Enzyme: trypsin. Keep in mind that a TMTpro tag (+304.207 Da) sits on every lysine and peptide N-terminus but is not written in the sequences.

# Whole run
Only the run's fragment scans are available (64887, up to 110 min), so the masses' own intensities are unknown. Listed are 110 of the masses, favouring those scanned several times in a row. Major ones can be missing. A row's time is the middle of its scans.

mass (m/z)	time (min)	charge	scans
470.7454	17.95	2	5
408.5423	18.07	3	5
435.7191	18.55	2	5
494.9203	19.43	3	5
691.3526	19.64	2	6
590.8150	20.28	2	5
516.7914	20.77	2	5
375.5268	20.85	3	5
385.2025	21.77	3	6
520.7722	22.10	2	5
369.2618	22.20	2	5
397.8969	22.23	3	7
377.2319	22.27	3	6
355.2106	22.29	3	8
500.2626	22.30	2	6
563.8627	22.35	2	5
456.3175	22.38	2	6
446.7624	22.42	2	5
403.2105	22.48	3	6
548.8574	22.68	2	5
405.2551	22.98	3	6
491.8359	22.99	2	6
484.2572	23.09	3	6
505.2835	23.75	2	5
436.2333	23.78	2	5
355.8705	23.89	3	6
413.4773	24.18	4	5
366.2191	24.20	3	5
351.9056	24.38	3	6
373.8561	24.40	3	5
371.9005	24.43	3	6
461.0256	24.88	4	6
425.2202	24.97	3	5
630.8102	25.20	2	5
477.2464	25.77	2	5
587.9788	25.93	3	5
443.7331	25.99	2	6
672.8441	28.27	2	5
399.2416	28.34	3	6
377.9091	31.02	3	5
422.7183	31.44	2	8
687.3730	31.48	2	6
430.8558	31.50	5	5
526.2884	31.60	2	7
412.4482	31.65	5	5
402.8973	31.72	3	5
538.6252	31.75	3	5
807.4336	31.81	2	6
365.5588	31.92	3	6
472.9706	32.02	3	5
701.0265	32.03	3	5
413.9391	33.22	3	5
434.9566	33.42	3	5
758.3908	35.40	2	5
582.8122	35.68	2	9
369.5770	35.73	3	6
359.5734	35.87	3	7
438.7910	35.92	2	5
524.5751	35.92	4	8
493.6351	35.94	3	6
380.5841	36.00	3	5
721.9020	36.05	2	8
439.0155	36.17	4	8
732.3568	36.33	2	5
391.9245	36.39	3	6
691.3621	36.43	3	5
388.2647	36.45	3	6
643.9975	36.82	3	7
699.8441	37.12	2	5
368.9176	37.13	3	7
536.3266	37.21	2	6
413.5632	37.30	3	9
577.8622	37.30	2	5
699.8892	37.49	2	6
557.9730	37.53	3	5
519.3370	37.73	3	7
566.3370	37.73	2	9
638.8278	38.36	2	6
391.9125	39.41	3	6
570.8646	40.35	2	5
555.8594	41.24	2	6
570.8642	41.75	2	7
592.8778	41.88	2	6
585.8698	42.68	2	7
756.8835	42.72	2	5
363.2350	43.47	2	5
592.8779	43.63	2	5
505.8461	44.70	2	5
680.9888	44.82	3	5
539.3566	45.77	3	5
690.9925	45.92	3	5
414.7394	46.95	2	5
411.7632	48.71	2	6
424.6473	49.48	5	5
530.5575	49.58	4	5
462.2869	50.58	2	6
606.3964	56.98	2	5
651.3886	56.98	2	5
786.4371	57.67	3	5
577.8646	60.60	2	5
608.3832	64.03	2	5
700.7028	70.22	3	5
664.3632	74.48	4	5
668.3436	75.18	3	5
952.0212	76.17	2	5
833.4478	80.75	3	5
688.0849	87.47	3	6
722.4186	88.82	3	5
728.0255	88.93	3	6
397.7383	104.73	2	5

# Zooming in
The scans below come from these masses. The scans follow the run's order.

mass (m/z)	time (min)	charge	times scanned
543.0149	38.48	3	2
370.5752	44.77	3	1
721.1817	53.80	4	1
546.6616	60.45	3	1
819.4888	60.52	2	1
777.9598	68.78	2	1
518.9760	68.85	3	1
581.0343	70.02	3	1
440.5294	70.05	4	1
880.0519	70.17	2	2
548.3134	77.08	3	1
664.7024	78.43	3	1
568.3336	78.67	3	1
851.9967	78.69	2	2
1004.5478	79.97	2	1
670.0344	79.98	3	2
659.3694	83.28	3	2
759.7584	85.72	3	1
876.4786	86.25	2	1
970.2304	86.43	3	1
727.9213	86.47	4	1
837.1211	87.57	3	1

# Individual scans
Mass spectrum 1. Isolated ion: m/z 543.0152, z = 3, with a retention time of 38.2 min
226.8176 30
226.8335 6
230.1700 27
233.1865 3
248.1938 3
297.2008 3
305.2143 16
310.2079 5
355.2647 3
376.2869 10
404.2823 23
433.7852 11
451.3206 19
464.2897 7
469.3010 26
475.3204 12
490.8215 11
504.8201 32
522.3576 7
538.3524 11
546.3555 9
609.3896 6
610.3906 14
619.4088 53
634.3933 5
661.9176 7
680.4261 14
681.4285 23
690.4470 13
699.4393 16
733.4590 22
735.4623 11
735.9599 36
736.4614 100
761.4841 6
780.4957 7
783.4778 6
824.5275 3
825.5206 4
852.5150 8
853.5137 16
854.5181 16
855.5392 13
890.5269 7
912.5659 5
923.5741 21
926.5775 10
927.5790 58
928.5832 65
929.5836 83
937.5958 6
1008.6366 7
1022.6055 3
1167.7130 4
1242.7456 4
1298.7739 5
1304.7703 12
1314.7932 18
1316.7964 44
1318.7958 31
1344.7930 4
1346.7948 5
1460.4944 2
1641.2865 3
Best hit: KEAAPAK (confidence 0.99)
Fragment ions:
mz,ion
619.4088,y3
504.8201,b4^2
469.3010,b3^2
451.3206,y1
305.2143,intact tag
690.4470,y4
433.7852,b2^2
1008.6366,b4
522.3576,y2
890.5269,y6
761.4841,y5
937.5958,b3
310.2079,y3^2

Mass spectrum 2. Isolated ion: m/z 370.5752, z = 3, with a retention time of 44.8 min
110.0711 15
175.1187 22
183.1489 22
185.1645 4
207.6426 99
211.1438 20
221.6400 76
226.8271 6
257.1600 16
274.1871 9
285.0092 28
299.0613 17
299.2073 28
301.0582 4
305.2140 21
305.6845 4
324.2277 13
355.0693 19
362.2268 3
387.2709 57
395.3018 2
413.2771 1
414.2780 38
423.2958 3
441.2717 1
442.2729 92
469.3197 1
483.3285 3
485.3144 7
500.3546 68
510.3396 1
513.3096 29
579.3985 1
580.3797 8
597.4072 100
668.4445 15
Best hit: HAPLLVR (confidence 0.99)
Fragment ions:
mz,ion
597.4072,y5
442.2729,b1
221.6400,b1^2
500.3546,y4
387.2709,y3
414.2780,a1
513.3096,b2
299.2073,y5^2
175.1187,y1
183.1489,int PL-CO
305.2140,intact tag
211.1438,int PL
257.1600,b2^2
668.4445,y6
110.0711,imm(H)
324.2277,int PLL
274.1871,y2
580.3797,y5-NH3
485.3144,a2
305.6845,b3^2
483.3285,y4-NH3
362.2268,b4^2
423.2958,int PLLV

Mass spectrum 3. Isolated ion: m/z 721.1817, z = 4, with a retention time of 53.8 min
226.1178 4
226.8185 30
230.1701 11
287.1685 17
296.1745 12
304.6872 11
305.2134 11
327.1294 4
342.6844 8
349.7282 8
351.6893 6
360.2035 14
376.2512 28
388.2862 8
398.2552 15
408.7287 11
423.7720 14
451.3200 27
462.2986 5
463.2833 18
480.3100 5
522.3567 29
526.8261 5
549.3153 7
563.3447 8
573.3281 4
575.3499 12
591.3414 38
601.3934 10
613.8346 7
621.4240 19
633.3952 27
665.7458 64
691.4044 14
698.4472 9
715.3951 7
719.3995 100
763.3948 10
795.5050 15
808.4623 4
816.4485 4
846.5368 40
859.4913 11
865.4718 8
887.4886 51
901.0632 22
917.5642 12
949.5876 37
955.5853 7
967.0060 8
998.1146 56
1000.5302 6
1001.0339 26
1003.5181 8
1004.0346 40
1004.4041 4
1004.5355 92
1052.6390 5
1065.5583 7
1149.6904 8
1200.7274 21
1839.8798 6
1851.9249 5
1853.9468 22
Best hit: ASQQPAPPPAKPSVAPQVAK (confidence 0.99)
Fragment ions:
mz,ion
719.3995,b4
665.7458,y14^3
998.1146,y14^2
887.4886,b6
846.5368,y5
591.3414,b3
949.5876,y13^2
522.3567,y2
376.2512,b1
451.3200,y1
633.3952,y13^3
901.0632,y12^2
1200.7274,y9
621.4240,y3
463.2833,b2
795.5050,int PPPAK
691.4044,a4
423.7720,y5^2
305.2134,intact tag
859.4913,a6
698.4472,int PPAK
563.3447,a3
226.1178,int QP
573.3281,b3-H2O
816.4485,b5

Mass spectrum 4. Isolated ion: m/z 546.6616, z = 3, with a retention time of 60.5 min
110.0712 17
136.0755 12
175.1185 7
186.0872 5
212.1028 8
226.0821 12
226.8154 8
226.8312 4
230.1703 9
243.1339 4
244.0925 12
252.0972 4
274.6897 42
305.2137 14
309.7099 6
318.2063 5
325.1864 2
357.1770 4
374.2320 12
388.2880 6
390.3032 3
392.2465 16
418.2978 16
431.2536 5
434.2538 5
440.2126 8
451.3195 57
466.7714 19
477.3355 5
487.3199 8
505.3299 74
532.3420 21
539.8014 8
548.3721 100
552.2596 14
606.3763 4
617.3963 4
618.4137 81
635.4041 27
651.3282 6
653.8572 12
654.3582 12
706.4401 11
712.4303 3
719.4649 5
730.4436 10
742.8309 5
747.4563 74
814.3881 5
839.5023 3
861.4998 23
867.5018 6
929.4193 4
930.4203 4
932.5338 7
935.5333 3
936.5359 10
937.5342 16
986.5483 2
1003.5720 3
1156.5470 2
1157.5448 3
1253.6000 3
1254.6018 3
Best hit: SLLENAASPK (confidence 0.99)
Fragment ions:
mz,ion
548.3721,y2
618.4137,b3
505.3299,b2
747.4563,b4
451.3195,y1
274.6897,y2^2
635.4041,y3
861.4998,b5
392.2465,b1
305.2137,intact tag
226.0821,int EN-H2O
244.0925,int EN
706.4401,y4
487.3199,b2-H2O
932.5338,b6
318.2063,y3^2
186.0872,int NA
719.4649,a4
477.3355,a2
617.3963,y3-H2O
357.1770,int LEN
243.1339,int LE
1003.5720,b7
986.5483,b7-NH3

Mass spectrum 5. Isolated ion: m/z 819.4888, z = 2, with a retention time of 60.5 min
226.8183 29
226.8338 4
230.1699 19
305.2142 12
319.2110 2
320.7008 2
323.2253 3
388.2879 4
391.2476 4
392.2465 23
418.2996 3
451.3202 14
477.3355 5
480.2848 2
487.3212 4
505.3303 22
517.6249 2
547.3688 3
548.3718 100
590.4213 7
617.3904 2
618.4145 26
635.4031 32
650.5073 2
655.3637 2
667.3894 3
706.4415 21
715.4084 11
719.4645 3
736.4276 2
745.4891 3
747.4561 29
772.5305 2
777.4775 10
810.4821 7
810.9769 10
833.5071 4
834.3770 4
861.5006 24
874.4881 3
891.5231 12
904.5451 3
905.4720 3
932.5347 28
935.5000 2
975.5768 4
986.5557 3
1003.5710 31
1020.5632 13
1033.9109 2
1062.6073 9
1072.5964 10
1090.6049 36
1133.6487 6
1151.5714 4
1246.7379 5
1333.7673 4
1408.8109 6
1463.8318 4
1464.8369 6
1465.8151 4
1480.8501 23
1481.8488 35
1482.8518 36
The same neutral mass as scan 4, at another charge and at about the same time. The peaks in common include scan 4's b4, b5, b6, b7, y1, y2, y3 and y4.
Best hit: SLLENAASPK (confidence 0.99)
Fragment ions:
mz,ion
548.3718,y2
1090.6049,b8
635.4031,y3
1003.5710,b7
747.4561,b4
932.5347,b6
618.4145,b3
861.5006,b5
392.2465,b1
505.3303,b2
706.4415,y4
451.3202,y1
1020.5632,y7
305.2142,intact tag
891.5231,y6
1072.5964,b8-H2O
810.9769,precursor-NH3^2
777.4775,y5
1062.6073,a8
810.4821,precursor-H2O^2
590.4213,a3
1133.6487,y8
477.3355,a2
1246.7379,y9
975.5768,a7
487.3212,b2-H2O
833.5071,a5
904.5451,a6
719.4645,a4
986.5557,b7-NH3
874.4881,y6-NH3
617.3904,y3-H2O

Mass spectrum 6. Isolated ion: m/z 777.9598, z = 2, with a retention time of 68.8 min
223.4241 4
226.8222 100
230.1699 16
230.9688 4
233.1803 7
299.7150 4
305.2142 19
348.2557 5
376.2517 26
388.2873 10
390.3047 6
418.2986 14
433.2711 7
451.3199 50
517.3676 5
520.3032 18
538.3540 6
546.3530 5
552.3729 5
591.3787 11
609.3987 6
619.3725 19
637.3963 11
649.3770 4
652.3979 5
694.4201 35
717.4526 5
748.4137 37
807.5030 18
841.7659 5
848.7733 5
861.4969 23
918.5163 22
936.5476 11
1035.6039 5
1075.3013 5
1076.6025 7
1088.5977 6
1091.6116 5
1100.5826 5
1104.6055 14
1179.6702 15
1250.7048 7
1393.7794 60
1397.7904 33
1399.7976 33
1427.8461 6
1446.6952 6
Best hit: AGSVELGWK (confidence 0.99)
Fragment ions:
mz,ion
451.3199,y1
748.4137,b5
694.4201,y3
376.2517,b1
861.4969,b6
918.5163,b7
619.3725,b4
305.2142,intact tag
520.3032,b3
807.5030,y4
1179.6702,y8
1104.6055,b8
591.3787,a4
637.3963,y2
936.5476,y5
433.2711,b2
1076.6025,a8
1035.6039,y6
348.2557,a1

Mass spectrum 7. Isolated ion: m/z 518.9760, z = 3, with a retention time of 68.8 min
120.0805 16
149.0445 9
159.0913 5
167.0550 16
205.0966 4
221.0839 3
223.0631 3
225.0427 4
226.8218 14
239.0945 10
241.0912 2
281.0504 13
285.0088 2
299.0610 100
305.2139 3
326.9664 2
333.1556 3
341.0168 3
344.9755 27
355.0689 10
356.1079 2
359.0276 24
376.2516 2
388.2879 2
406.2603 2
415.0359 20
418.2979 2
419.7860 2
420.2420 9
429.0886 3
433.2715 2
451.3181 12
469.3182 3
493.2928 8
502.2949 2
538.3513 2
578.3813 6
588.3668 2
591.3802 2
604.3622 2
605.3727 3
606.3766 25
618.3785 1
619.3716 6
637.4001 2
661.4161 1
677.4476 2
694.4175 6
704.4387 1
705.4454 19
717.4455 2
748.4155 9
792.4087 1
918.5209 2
Same neutral mass as scan 6, at another charge and at about the same time. The peaks in common include scan 6's b1, b2, b4, b5, b7, y1, y2 and y3.
Best hit: AGSVELGWK (confidence 0.90)
Fragment ions:
mz,ion
451.3181,y1
748.4155,b5
694.4175,y3
619.3716,b4
159.0913,imm(W)
305.2139,intact tag
637.4001,y2
918.5209,b7
433.2715,b2
376.2516,b1
591.3802,a4
502.2949,b3-H2O

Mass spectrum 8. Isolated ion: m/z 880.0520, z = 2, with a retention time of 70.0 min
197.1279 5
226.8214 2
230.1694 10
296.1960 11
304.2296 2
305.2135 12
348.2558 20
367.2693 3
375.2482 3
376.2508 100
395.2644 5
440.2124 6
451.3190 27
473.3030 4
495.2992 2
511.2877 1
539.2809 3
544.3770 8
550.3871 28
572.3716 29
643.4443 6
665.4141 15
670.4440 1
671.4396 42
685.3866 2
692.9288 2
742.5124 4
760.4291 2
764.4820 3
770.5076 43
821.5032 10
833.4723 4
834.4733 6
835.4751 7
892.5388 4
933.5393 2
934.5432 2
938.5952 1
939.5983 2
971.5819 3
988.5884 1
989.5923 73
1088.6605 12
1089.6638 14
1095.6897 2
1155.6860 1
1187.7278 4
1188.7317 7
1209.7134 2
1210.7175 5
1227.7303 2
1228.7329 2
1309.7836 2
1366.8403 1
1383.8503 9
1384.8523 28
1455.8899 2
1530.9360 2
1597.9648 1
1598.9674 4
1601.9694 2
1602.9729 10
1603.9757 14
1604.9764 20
Best hit: APVVVPAGVDVK (confidence 0.99)
Fragment ions:
mz,ion
376.2508,b1
989.5923,y7
770.5076,b5
671.4396,b4
572.3716,b3
550.3871,y2
451.3190,y1
348.2558,a1
665.4141,y3
1089.6638,y8 iso1
1088.6605,y8
305.2135,intact tag
296.1960,int PVV
821.5032,y5
1383.8503,y11
544.3770,a3
643.4443,a4
440.2124,int PAGVD
197.1279,int PV
395.2644,int PVVV
742.5124,a5
1187.7278,y9
892.5388,y6
473.3030,b2
764.4820,y4
539.2809,int PAGVDV
971.5819,y7-H2O
1209.7134,b10
495.2992,y7^2
939.5983,b7 iso1
938.5952,b7

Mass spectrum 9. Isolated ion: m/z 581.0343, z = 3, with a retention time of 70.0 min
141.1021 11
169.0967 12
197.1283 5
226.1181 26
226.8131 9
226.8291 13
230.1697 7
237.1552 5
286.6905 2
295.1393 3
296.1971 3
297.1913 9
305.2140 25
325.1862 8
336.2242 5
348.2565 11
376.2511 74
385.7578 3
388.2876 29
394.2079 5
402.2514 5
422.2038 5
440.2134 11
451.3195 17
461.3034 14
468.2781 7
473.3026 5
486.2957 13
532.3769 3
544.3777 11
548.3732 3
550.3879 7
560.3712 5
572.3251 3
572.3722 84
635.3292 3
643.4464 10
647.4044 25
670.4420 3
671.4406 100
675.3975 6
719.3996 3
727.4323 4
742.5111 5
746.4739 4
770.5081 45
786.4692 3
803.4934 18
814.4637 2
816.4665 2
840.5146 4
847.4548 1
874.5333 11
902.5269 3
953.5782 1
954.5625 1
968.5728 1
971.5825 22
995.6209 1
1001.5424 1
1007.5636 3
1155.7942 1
Compared with scan 8, this peptide measures about 18.01 Da lighter. Recurring here: that scan's b1, b2, b3, b4, b5, y1 and y2. Moved by the same mass: scan 8's y3 to 647.4044, y4 to 746.4739, y5 to 803.4934, y6 to 874.5333, y7 to 971.5825.
Best hit: APVVVPAGVD[Dehydrated]VK (confidence 0.90)
Fragment ions:
mz,ion
671.4406,b4
572.3722,b3
376.2511,b1
770.5081,b5
226.1181,int PAG
647.4044,y3
305.2140,intact tag
971.5825,y7
803.4934,y5
451.3195,y1
486.2957,y7^2
169.0967,int PA
544.3777,a3
874.5333,y6
348.2565,a1
141.1021,int PA-CO
643.4464,a4
325.1862,int VPAG
550.3879,y2
742.5111,a5
422.2038,int PAGVD[Dehydrated]
402.2514,y5^2
197.1283,int PV
473.3026,b2
746.4739,y4
532.3769,y2-H2O
786.4692,y5-NH3
296.1971,int PVV
954.5625,y7-NH3
995.6209,b8
953.5782,y7-H2O

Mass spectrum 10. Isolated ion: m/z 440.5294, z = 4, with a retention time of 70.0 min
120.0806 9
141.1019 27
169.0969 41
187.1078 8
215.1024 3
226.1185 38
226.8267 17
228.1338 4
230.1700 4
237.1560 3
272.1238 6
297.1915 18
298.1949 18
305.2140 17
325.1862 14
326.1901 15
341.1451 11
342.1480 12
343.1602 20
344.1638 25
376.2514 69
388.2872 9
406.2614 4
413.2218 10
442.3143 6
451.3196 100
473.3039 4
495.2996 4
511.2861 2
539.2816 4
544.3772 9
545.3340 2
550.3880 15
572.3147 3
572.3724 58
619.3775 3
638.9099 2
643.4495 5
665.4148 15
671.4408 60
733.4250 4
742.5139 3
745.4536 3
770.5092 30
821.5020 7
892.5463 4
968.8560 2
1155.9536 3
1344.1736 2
The same neutral mass as scan 8, at another charge and at about the same time. Shared peaks include that scan's b4, b5, y1, y2, y3, y5, y6 and y7^2.
Best hit: APVVVPAGVDVK (confidence 0.99)
Fragment ions:
mz,ion
451.3196,y1
376.2514,b1
671.4408,b4
572.3724,b3
169.0969,int PA
226.1185,int PAG
770.5092,b5
141.1019,int PA-CO
343.1602,int AGVD
305.2140,intact tag
665.4148,y3
550.3880,y2
325.1862,int VPAG
544.3772,a3
187.1078,int VD-CO
821.5020,y5
272.1238,int GVD
643.4495,a4
495.2996,y7^2
473.3039,b2
539.2816,int PAGVDV
228.1338,int AGV
892.5463,y6
215.1024,int VD
742.5139,a5

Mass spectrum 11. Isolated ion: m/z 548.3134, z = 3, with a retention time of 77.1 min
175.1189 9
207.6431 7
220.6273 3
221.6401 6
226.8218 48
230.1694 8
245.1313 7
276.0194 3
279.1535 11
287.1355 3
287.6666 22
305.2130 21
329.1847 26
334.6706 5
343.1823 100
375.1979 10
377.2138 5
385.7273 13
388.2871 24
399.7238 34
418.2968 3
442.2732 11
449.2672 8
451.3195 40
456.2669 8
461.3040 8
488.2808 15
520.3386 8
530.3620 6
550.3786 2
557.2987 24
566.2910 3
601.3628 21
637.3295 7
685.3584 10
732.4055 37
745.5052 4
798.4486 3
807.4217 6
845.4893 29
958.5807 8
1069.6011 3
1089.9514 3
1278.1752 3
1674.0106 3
Best hit: HDQLLMLIAER (confidence 0.99)
Fragment ions:
mz,ion
343.1823,b3^2
732.4055,y6
399.7238,b4^2
845.4893,y7
557.2987,b2
601.3628,y5
305.2130,intact tag
488.2808,y4
279.1535,b2^2
442.2732,b1
375.1979,y3
685.3584,b3
175.1189,y1
958.5807,y8
456.2669,b5^2
245.1313,int LM
221.6401,b1^2
334.6706,b3-NH3^2
798.4486,b4
1069.6011,y9-NH3
287.1355,y2-NH3

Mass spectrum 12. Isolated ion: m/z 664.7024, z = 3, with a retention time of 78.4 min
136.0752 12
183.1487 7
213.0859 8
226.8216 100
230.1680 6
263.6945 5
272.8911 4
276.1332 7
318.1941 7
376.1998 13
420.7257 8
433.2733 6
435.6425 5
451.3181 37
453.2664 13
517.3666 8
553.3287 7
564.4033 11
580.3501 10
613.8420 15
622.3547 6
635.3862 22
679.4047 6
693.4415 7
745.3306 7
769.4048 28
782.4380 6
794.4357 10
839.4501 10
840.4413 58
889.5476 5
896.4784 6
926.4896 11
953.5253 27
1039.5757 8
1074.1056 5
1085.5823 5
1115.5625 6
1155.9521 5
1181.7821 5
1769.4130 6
Best hit: TFSEAIISGEW[Oxidation]K (confidence 0.75)
Fragment ions:
mz,ion
840.4413,b5
451.3181,y1
769.4048,b4
953.5253,b6
635.3862,y2-H2O
926.4896,y5
839.4501,y4
1039.5757,y6
553.3287,b2
622.3547,b3-H2O
782.4380,y3

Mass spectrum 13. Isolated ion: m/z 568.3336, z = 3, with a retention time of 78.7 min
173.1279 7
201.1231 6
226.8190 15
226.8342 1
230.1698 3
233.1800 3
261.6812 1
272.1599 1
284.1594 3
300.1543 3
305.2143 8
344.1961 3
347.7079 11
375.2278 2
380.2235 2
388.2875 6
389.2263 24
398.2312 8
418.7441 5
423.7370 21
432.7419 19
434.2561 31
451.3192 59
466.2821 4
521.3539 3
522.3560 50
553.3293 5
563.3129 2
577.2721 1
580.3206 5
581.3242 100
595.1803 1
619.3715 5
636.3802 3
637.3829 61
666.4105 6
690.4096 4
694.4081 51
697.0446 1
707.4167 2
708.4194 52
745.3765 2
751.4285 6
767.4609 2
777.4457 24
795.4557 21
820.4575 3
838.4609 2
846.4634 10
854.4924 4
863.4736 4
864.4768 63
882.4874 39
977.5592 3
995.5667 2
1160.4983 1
Best hit: EFLTSIADAK (confidence 0.99)
Fragment ions:
mz,ion
581.3242,b2
864.4768,b5-H2O
637.3829,y3
451.3192,y1
708.4194,y4
694.4081,b3
522.3560,y2
882.4874,b5
434.2561,b1
777.4457,b4-H2O
795.4557,b4
305.2143,intact tag
173.1279,int SI-CO
201.1231,int SI
666.4105,a3
553.3293,a2
619.3715,y3-H2O
854.4924,a5
690.4096,y4-H2O
300.1543,int IAD
977.5592,b6-H2O
767.4609,a4
563.3129,b2-H2O
995.5667,b6
272.1599,int SIA
261.6812,y2^2

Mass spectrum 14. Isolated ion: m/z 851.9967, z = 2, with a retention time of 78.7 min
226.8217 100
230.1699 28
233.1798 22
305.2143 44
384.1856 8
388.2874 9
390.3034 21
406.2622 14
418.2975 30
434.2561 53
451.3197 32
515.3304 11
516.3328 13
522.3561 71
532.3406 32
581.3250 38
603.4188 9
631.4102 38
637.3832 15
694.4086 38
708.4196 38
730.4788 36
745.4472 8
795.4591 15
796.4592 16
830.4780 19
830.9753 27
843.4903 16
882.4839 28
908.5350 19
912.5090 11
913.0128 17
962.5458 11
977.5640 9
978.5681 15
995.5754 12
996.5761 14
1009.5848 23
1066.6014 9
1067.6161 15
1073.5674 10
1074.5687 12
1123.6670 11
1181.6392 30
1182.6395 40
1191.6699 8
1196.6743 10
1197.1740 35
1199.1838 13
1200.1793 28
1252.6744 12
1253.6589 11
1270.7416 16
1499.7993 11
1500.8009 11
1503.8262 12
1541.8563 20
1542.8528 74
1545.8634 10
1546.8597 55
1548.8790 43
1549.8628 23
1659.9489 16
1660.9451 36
The same neutral mass as scan 13, in a different charge state and at about the same time. Recurring here: that scan's b3, b4, b5, b6, y1, y2, y3 and y4.
Best hit: EFLTSIADAK (confidence 0.99)
Fragment ions:
mz,ion
522.3561,y2
434.2561,b1
305.2143,intact tag
1182.6395,b8 iso1
581.3250,b2
694.4086,b3
708.4196,y4
451.3197,y1
1181.6392,b8
882.4839,b5
1009.5848,y7
908.5350,y6
843.4903,precursor-NH3^2
796.4592,b4 iso1
795.4591,b4
637.3832,y3
406.2622,a1
996.5761,b6 iso1
995.5754,b6
1252.6744,b9
1066.6014,b7
977.5640,b6-H2O

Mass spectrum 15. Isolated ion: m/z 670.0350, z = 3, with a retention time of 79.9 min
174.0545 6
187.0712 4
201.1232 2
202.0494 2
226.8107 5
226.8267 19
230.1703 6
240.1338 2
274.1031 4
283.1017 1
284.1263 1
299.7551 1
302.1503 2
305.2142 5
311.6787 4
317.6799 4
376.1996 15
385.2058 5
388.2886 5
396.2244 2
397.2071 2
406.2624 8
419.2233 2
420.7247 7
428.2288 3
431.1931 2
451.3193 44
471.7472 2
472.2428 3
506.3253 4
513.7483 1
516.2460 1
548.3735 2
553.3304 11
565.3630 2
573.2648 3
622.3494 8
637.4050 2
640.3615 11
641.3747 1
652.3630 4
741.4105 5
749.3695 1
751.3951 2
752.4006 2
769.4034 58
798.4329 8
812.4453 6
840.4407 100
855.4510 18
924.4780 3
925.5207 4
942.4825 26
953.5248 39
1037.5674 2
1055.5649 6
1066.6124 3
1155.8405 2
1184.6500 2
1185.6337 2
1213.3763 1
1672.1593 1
Best hit: TFSEAIISGEW[Dioxidation]K (confidence 0.85)
Fragment ions:
mz,ion
840.4407,b5
769.4034,b4
451.3193,y1
953.5248,b6
942.4825,y5
855.4510,y4
553.3304,b2
640.3615,b3
406.2624,b1
622.3494,b3-H2O
798.4329,y3
812.4453,a5
1055.5649,y6
305.2142,intact tag
741.4105,a4
274.1031,int SGE
652.3630,y2-NH3
187.0712,int GE
428.2288,y4^2
924.4780,y5-H2O
1066.6124,b7
201.1232,int IS
471.7472,y5^2
751.3951,b4-H2O
419.2233,y4-H2O^2

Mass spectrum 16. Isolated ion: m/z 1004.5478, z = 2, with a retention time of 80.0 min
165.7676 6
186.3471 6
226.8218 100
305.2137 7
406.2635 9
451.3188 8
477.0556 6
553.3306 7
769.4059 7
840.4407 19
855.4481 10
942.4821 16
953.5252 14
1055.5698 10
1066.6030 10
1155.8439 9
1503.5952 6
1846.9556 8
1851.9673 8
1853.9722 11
Same neutral mass as scan 15, in a different charge state and at about the same time. Shared peaks include scan 15's b4, b5, b6, b7, y1, y4, y5 and y6.
Best hit: TFSEAIISGEW[Dioxidation]K (confidence 0.85)
Fragment ions:
mz,ion
840.4407,b5
942.4821,y5
953.5252,b6
1055.5698,y6
1066.6030,b7
855.4481,y4
406.2635,b1
451.3188,y1
305.2137,intact tag
769.4059,b4
553.3306,b2

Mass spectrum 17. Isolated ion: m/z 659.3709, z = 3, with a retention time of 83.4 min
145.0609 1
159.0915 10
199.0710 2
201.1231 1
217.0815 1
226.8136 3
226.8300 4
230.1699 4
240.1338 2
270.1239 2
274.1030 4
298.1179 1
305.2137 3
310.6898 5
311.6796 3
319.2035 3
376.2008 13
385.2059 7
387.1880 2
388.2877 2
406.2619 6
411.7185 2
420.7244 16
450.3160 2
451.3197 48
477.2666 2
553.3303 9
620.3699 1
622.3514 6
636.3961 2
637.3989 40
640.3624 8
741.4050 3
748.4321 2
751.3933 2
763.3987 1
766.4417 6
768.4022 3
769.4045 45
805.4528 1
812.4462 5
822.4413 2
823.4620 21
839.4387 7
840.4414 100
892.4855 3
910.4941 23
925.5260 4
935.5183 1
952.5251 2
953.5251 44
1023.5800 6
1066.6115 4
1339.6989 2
Against scan 16, the neutral mass is about 31.99 Da lighter. The peaks in common include scan 16's b1, b2, b4, b5, b6, b7 and y1. Moved by the same mass: that scan's y4 to 823.4620, y5 to 910.4941, y6 to 1023.5800.
Best hit: TFSEAIISGEWK (confidence 0.99)
Fragment ions:
mz,ion
840.4414,b5
451.3197,y1
769.4045,b4
953.5251,b6
637.3989,y2
910.4941,y5
823.4620,y4
159.0915,imm(W)
553.3303,b2
640.3624,b3
766.4417,y3
1023.5800,y6
622.3514,b3-H2O
406.2619,b1
310.6898,y2-NH3^2
812.4462,a5
925.5260,a6
274.1030,int SGE
1066.6115,b7
319.2035,y2^2
892.4855,y5-H2O
741.4050,a4
305.2137,intact tag
199.0710,int SE-H2O
748.4321,y3-H2O
751.3933,b4-H2O
387.1880,int ISGE
1339.6989,b10
201.1231,int IS
145.0609,int SG
935.5183,b6-H2O
217.0815,int SE
805.4528,y4-H2O
620.3699,y2-NH3

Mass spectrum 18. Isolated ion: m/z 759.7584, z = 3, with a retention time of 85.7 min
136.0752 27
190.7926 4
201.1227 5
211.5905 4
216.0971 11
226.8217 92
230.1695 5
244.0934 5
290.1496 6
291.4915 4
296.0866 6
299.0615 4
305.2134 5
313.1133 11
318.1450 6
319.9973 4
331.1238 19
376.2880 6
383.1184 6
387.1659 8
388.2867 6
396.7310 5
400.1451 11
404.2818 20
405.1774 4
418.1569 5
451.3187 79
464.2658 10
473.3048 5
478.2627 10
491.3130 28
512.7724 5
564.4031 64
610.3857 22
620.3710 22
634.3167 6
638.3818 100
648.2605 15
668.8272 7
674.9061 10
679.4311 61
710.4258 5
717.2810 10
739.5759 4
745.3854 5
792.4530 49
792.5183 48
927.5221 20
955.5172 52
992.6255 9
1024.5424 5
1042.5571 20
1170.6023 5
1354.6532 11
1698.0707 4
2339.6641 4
Best hit: VSFPGYSQDSILDLK (confidence 0.99)
Fragment ions:
mz,ion
638.3818,b3
451.3187,y1
564.4031,y2
679.4311,y3
955.5172,b6
792.4530,b5
792.5183,y4
491.3130,b2
136.0752,imm(Y)
620.3710,b3-H2O
610.3857,a3
1042.5571,b7
927.5221,a6
404.2818,b1
331.1238,int SQD
648.2605,int PGYSQD
1354.6532,b10-H2O
313.1133,int SQD-H2O
216.0971,int SQ
992.6255,y6
318.1450,int PGY
376.2880,a1
305.2134,intact tag
473.3048,b2-H2O
201.1227,int SI
418.1569,int SQDS
1024.5424,b7-H2O
1170.6023,b8
244.0934,int QD
405.1774,int PGYS

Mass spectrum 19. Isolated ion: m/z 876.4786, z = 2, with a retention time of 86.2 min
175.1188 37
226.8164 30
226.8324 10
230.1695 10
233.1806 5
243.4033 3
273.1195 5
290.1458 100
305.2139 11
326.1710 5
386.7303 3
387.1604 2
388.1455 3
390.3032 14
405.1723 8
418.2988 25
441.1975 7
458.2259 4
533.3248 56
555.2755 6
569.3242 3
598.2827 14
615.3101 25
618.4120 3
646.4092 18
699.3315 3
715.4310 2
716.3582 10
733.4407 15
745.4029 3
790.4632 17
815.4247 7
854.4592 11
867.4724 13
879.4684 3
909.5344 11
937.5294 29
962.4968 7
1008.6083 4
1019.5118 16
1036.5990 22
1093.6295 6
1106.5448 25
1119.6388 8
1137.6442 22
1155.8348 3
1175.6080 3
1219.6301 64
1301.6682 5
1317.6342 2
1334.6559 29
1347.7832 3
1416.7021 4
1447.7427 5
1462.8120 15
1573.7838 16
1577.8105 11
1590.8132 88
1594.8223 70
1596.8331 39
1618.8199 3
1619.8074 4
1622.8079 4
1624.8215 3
Best hit: LDLSGFVTPLDDR (confidence 0.99)
Fragment ions:
mz,ion
290.1458,y2
1219.6301,y11
533.3248,b2
175.1188,y1
937.5294,b6
1334.6559,y12
615.3101,y5
418.2988,b1
1106.5448,y10
1036.5990,b7
1137.6442,b8
646.4092,b3
790.4632,b5
1019.5118,y9
733.4407,b4
1462.8120,b11
390.3032,a1
598.2827,y5-NH3
867.4724,precursor-H2O^2
305.2139,intact tag
909.5344,a6
716.3582,y6
1119.6388,b8-H2O
405.1723,y3
441.1975,int PLDD
962.4968,y8
815.4247,y7
326.1710,int PLD
273.1195,y2-NH3
1008.6083,a7
699.3315,y6-NH3
388.1455,y3-NH3
618.4120,a3
1347.7832,b10
715.4310,b4-H2O
1317.6342,y12-NH3
387.1604,y3-H2O

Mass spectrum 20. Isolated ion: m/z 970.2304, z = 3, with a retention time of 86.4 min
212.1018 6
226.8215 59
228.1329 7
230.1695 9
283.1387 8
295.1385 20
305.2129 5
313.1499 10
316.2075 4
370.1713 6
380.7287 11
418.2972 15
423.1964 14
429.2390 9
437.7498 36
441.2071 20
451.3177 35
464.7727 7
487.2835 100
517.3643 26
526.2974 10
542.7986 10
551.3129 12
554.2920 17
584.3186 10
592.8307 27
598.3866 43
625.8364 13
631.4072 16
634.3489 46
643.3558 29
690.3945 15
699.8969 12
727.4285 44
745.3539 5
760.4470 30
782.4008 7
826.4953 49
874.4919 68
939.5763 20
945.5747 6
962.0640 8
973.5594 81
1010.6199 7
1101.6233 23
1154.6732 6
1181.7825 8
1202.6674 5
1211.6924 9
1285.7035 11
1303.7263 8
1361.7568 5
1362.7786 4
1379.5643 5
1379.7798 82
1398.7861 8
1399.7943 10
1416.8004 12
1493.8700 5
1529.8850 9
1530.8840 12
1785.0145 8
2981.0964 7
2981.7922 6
Best hit: LVNENVQTTLIPAGGSAIVEFK (confidence 0.90)
Fragment ions:
mz,ion
1379.7798,y11
973.5594,b6
874.4919,b5
826.4953,y4
727.4285,y3
598.3866,y2
451.3177,y1
760.4470,b4
517.3643,b2
1101.6233,b7
441.2071,int PAGGSA
939.5763,y5
631.4072,b3
690.3945,y11^2
418.2972,b1
1530.8840,b11 iso1
1416.8004,b10
1285.7035,b9-H2O
1399.7943,b10-H2O iso1
1529.8850,b11
1211.6924,y9
1398.7861,b10-H2O
1303.7263,b9
283.1387,int PAGG
228.1329,int VQ
1010.6199,y6
370.1713,int PAGGS
1154.6732,y8
1202.6674,b8
305.2129,intact tag
1361.7568,y11-H2O

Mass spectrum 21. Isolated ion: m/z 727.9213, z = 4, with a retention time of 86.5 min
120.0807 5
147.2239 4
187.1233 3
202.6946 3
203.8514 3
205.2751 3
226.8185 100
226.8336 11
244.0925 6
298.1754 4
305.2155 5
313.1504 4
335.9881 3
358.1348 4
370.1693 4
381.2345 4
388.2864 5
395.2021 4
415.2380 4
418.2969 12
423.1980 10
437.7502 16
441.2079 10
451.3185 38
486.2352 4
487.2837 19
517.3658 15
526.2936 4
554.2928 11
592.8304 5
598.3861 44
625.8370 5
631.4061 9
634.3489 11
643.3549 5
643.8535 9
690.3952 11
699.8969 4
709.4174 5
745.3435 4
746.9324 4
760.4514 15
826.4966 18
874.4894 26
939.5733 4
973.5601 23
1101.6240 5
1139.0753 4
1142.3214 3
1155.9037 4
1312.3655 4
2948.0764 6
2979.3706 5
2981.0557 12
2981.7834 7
The same neutral mass as scan 20, at another charge and at about the same time. The peaks in common include scan 20's b5, b6, b7, y1, y2, y4, y5 and y11^2.
Best hit: LVNENVQTTLIPAGGSAIVEFK (confidence 0.99)
Fragment ions:
mz,ion
598.3861,y2
451.3185,y1
874.4894,b5
973.5601,b6
826.4966,y4
760.4514,b4
517.3658,b2
418.2969,b1
690.3952,y11^2
441.2079,int PAGGSA
631.4061,b3
244.0925,int NE
120.0807,imm(F)
1101.6240,b7
305.2155,intact tag
709.4174,y3-H2O
370.1693,int PAGGS
746.9324,y12^2
939.5733,y5
358.1348,int NEN

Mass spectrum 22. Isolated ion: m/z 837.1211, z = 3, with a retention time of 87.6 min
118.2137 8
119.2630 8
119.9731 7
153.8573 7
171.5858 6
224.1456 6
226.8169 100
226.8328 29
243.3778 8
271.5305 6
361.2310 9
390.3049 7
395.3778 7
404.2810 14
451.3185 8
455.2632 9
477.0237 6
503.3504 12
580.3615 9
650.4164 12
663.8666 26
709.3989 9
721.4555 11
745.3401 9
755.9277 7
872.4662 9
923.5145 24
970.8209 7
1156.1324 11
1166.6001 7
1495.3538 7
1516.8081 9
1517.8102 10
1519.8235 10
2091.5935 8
Best hit: VVFASDPYPPFIYEEK (confidence 0.99)
Fragment ions:
mz,ion
663.8666,y8^2
923.5145,b6
404.2810,b1
503.3504,b2
650.4164,b3
721.4555,b4
580.3615,y2
455.2632,int PPFI
709.3989,y3
872.4662,y4
451.3185,y1

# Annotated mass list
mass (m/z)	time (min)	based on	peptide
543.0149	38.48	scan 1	KEAAPAK
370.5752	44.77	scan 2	HAPLLVR
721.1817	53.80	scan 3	ASQQPAPPPAKPSVAPQVAK
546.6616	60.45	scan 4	SLLENAASPK
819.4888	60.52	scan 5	SLLENAASPK
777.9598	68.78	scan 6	AGSVELGWK
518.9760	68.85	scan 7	AGSVELGWK
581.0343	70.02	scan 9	APVVVPAGVD[Dehydrated]VK
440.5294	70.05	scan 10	APVVVPAGVDVK
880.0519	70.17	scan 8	APVVVPAGVDVK
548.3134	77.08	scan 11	HDQLLMLIAER
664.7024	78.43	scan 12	TFSEAIISGEW[Oxidation]K (uncertain)
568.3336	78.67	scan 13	EFLTSIADAK
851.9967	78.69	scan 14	EFLTSIADAK
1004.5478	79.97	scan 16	TFSEAIISGEW[Dioxidation]K
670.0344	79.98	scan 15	TFSEAIISGEW[Dioxidation]K
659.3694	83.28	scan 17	TFSEAIISGEWK
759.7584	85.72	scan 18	VSFPGYSQDSILDLK
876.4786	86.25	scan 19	LDLSGFVTPLDDR
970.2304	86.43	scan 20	LVNENVQTTLIPAGGSAIVEFK
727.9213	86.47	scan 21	LVNENVQTTLIPAGGSAIVEFK
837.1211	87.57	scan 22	VVFASDPYPPFIYEEK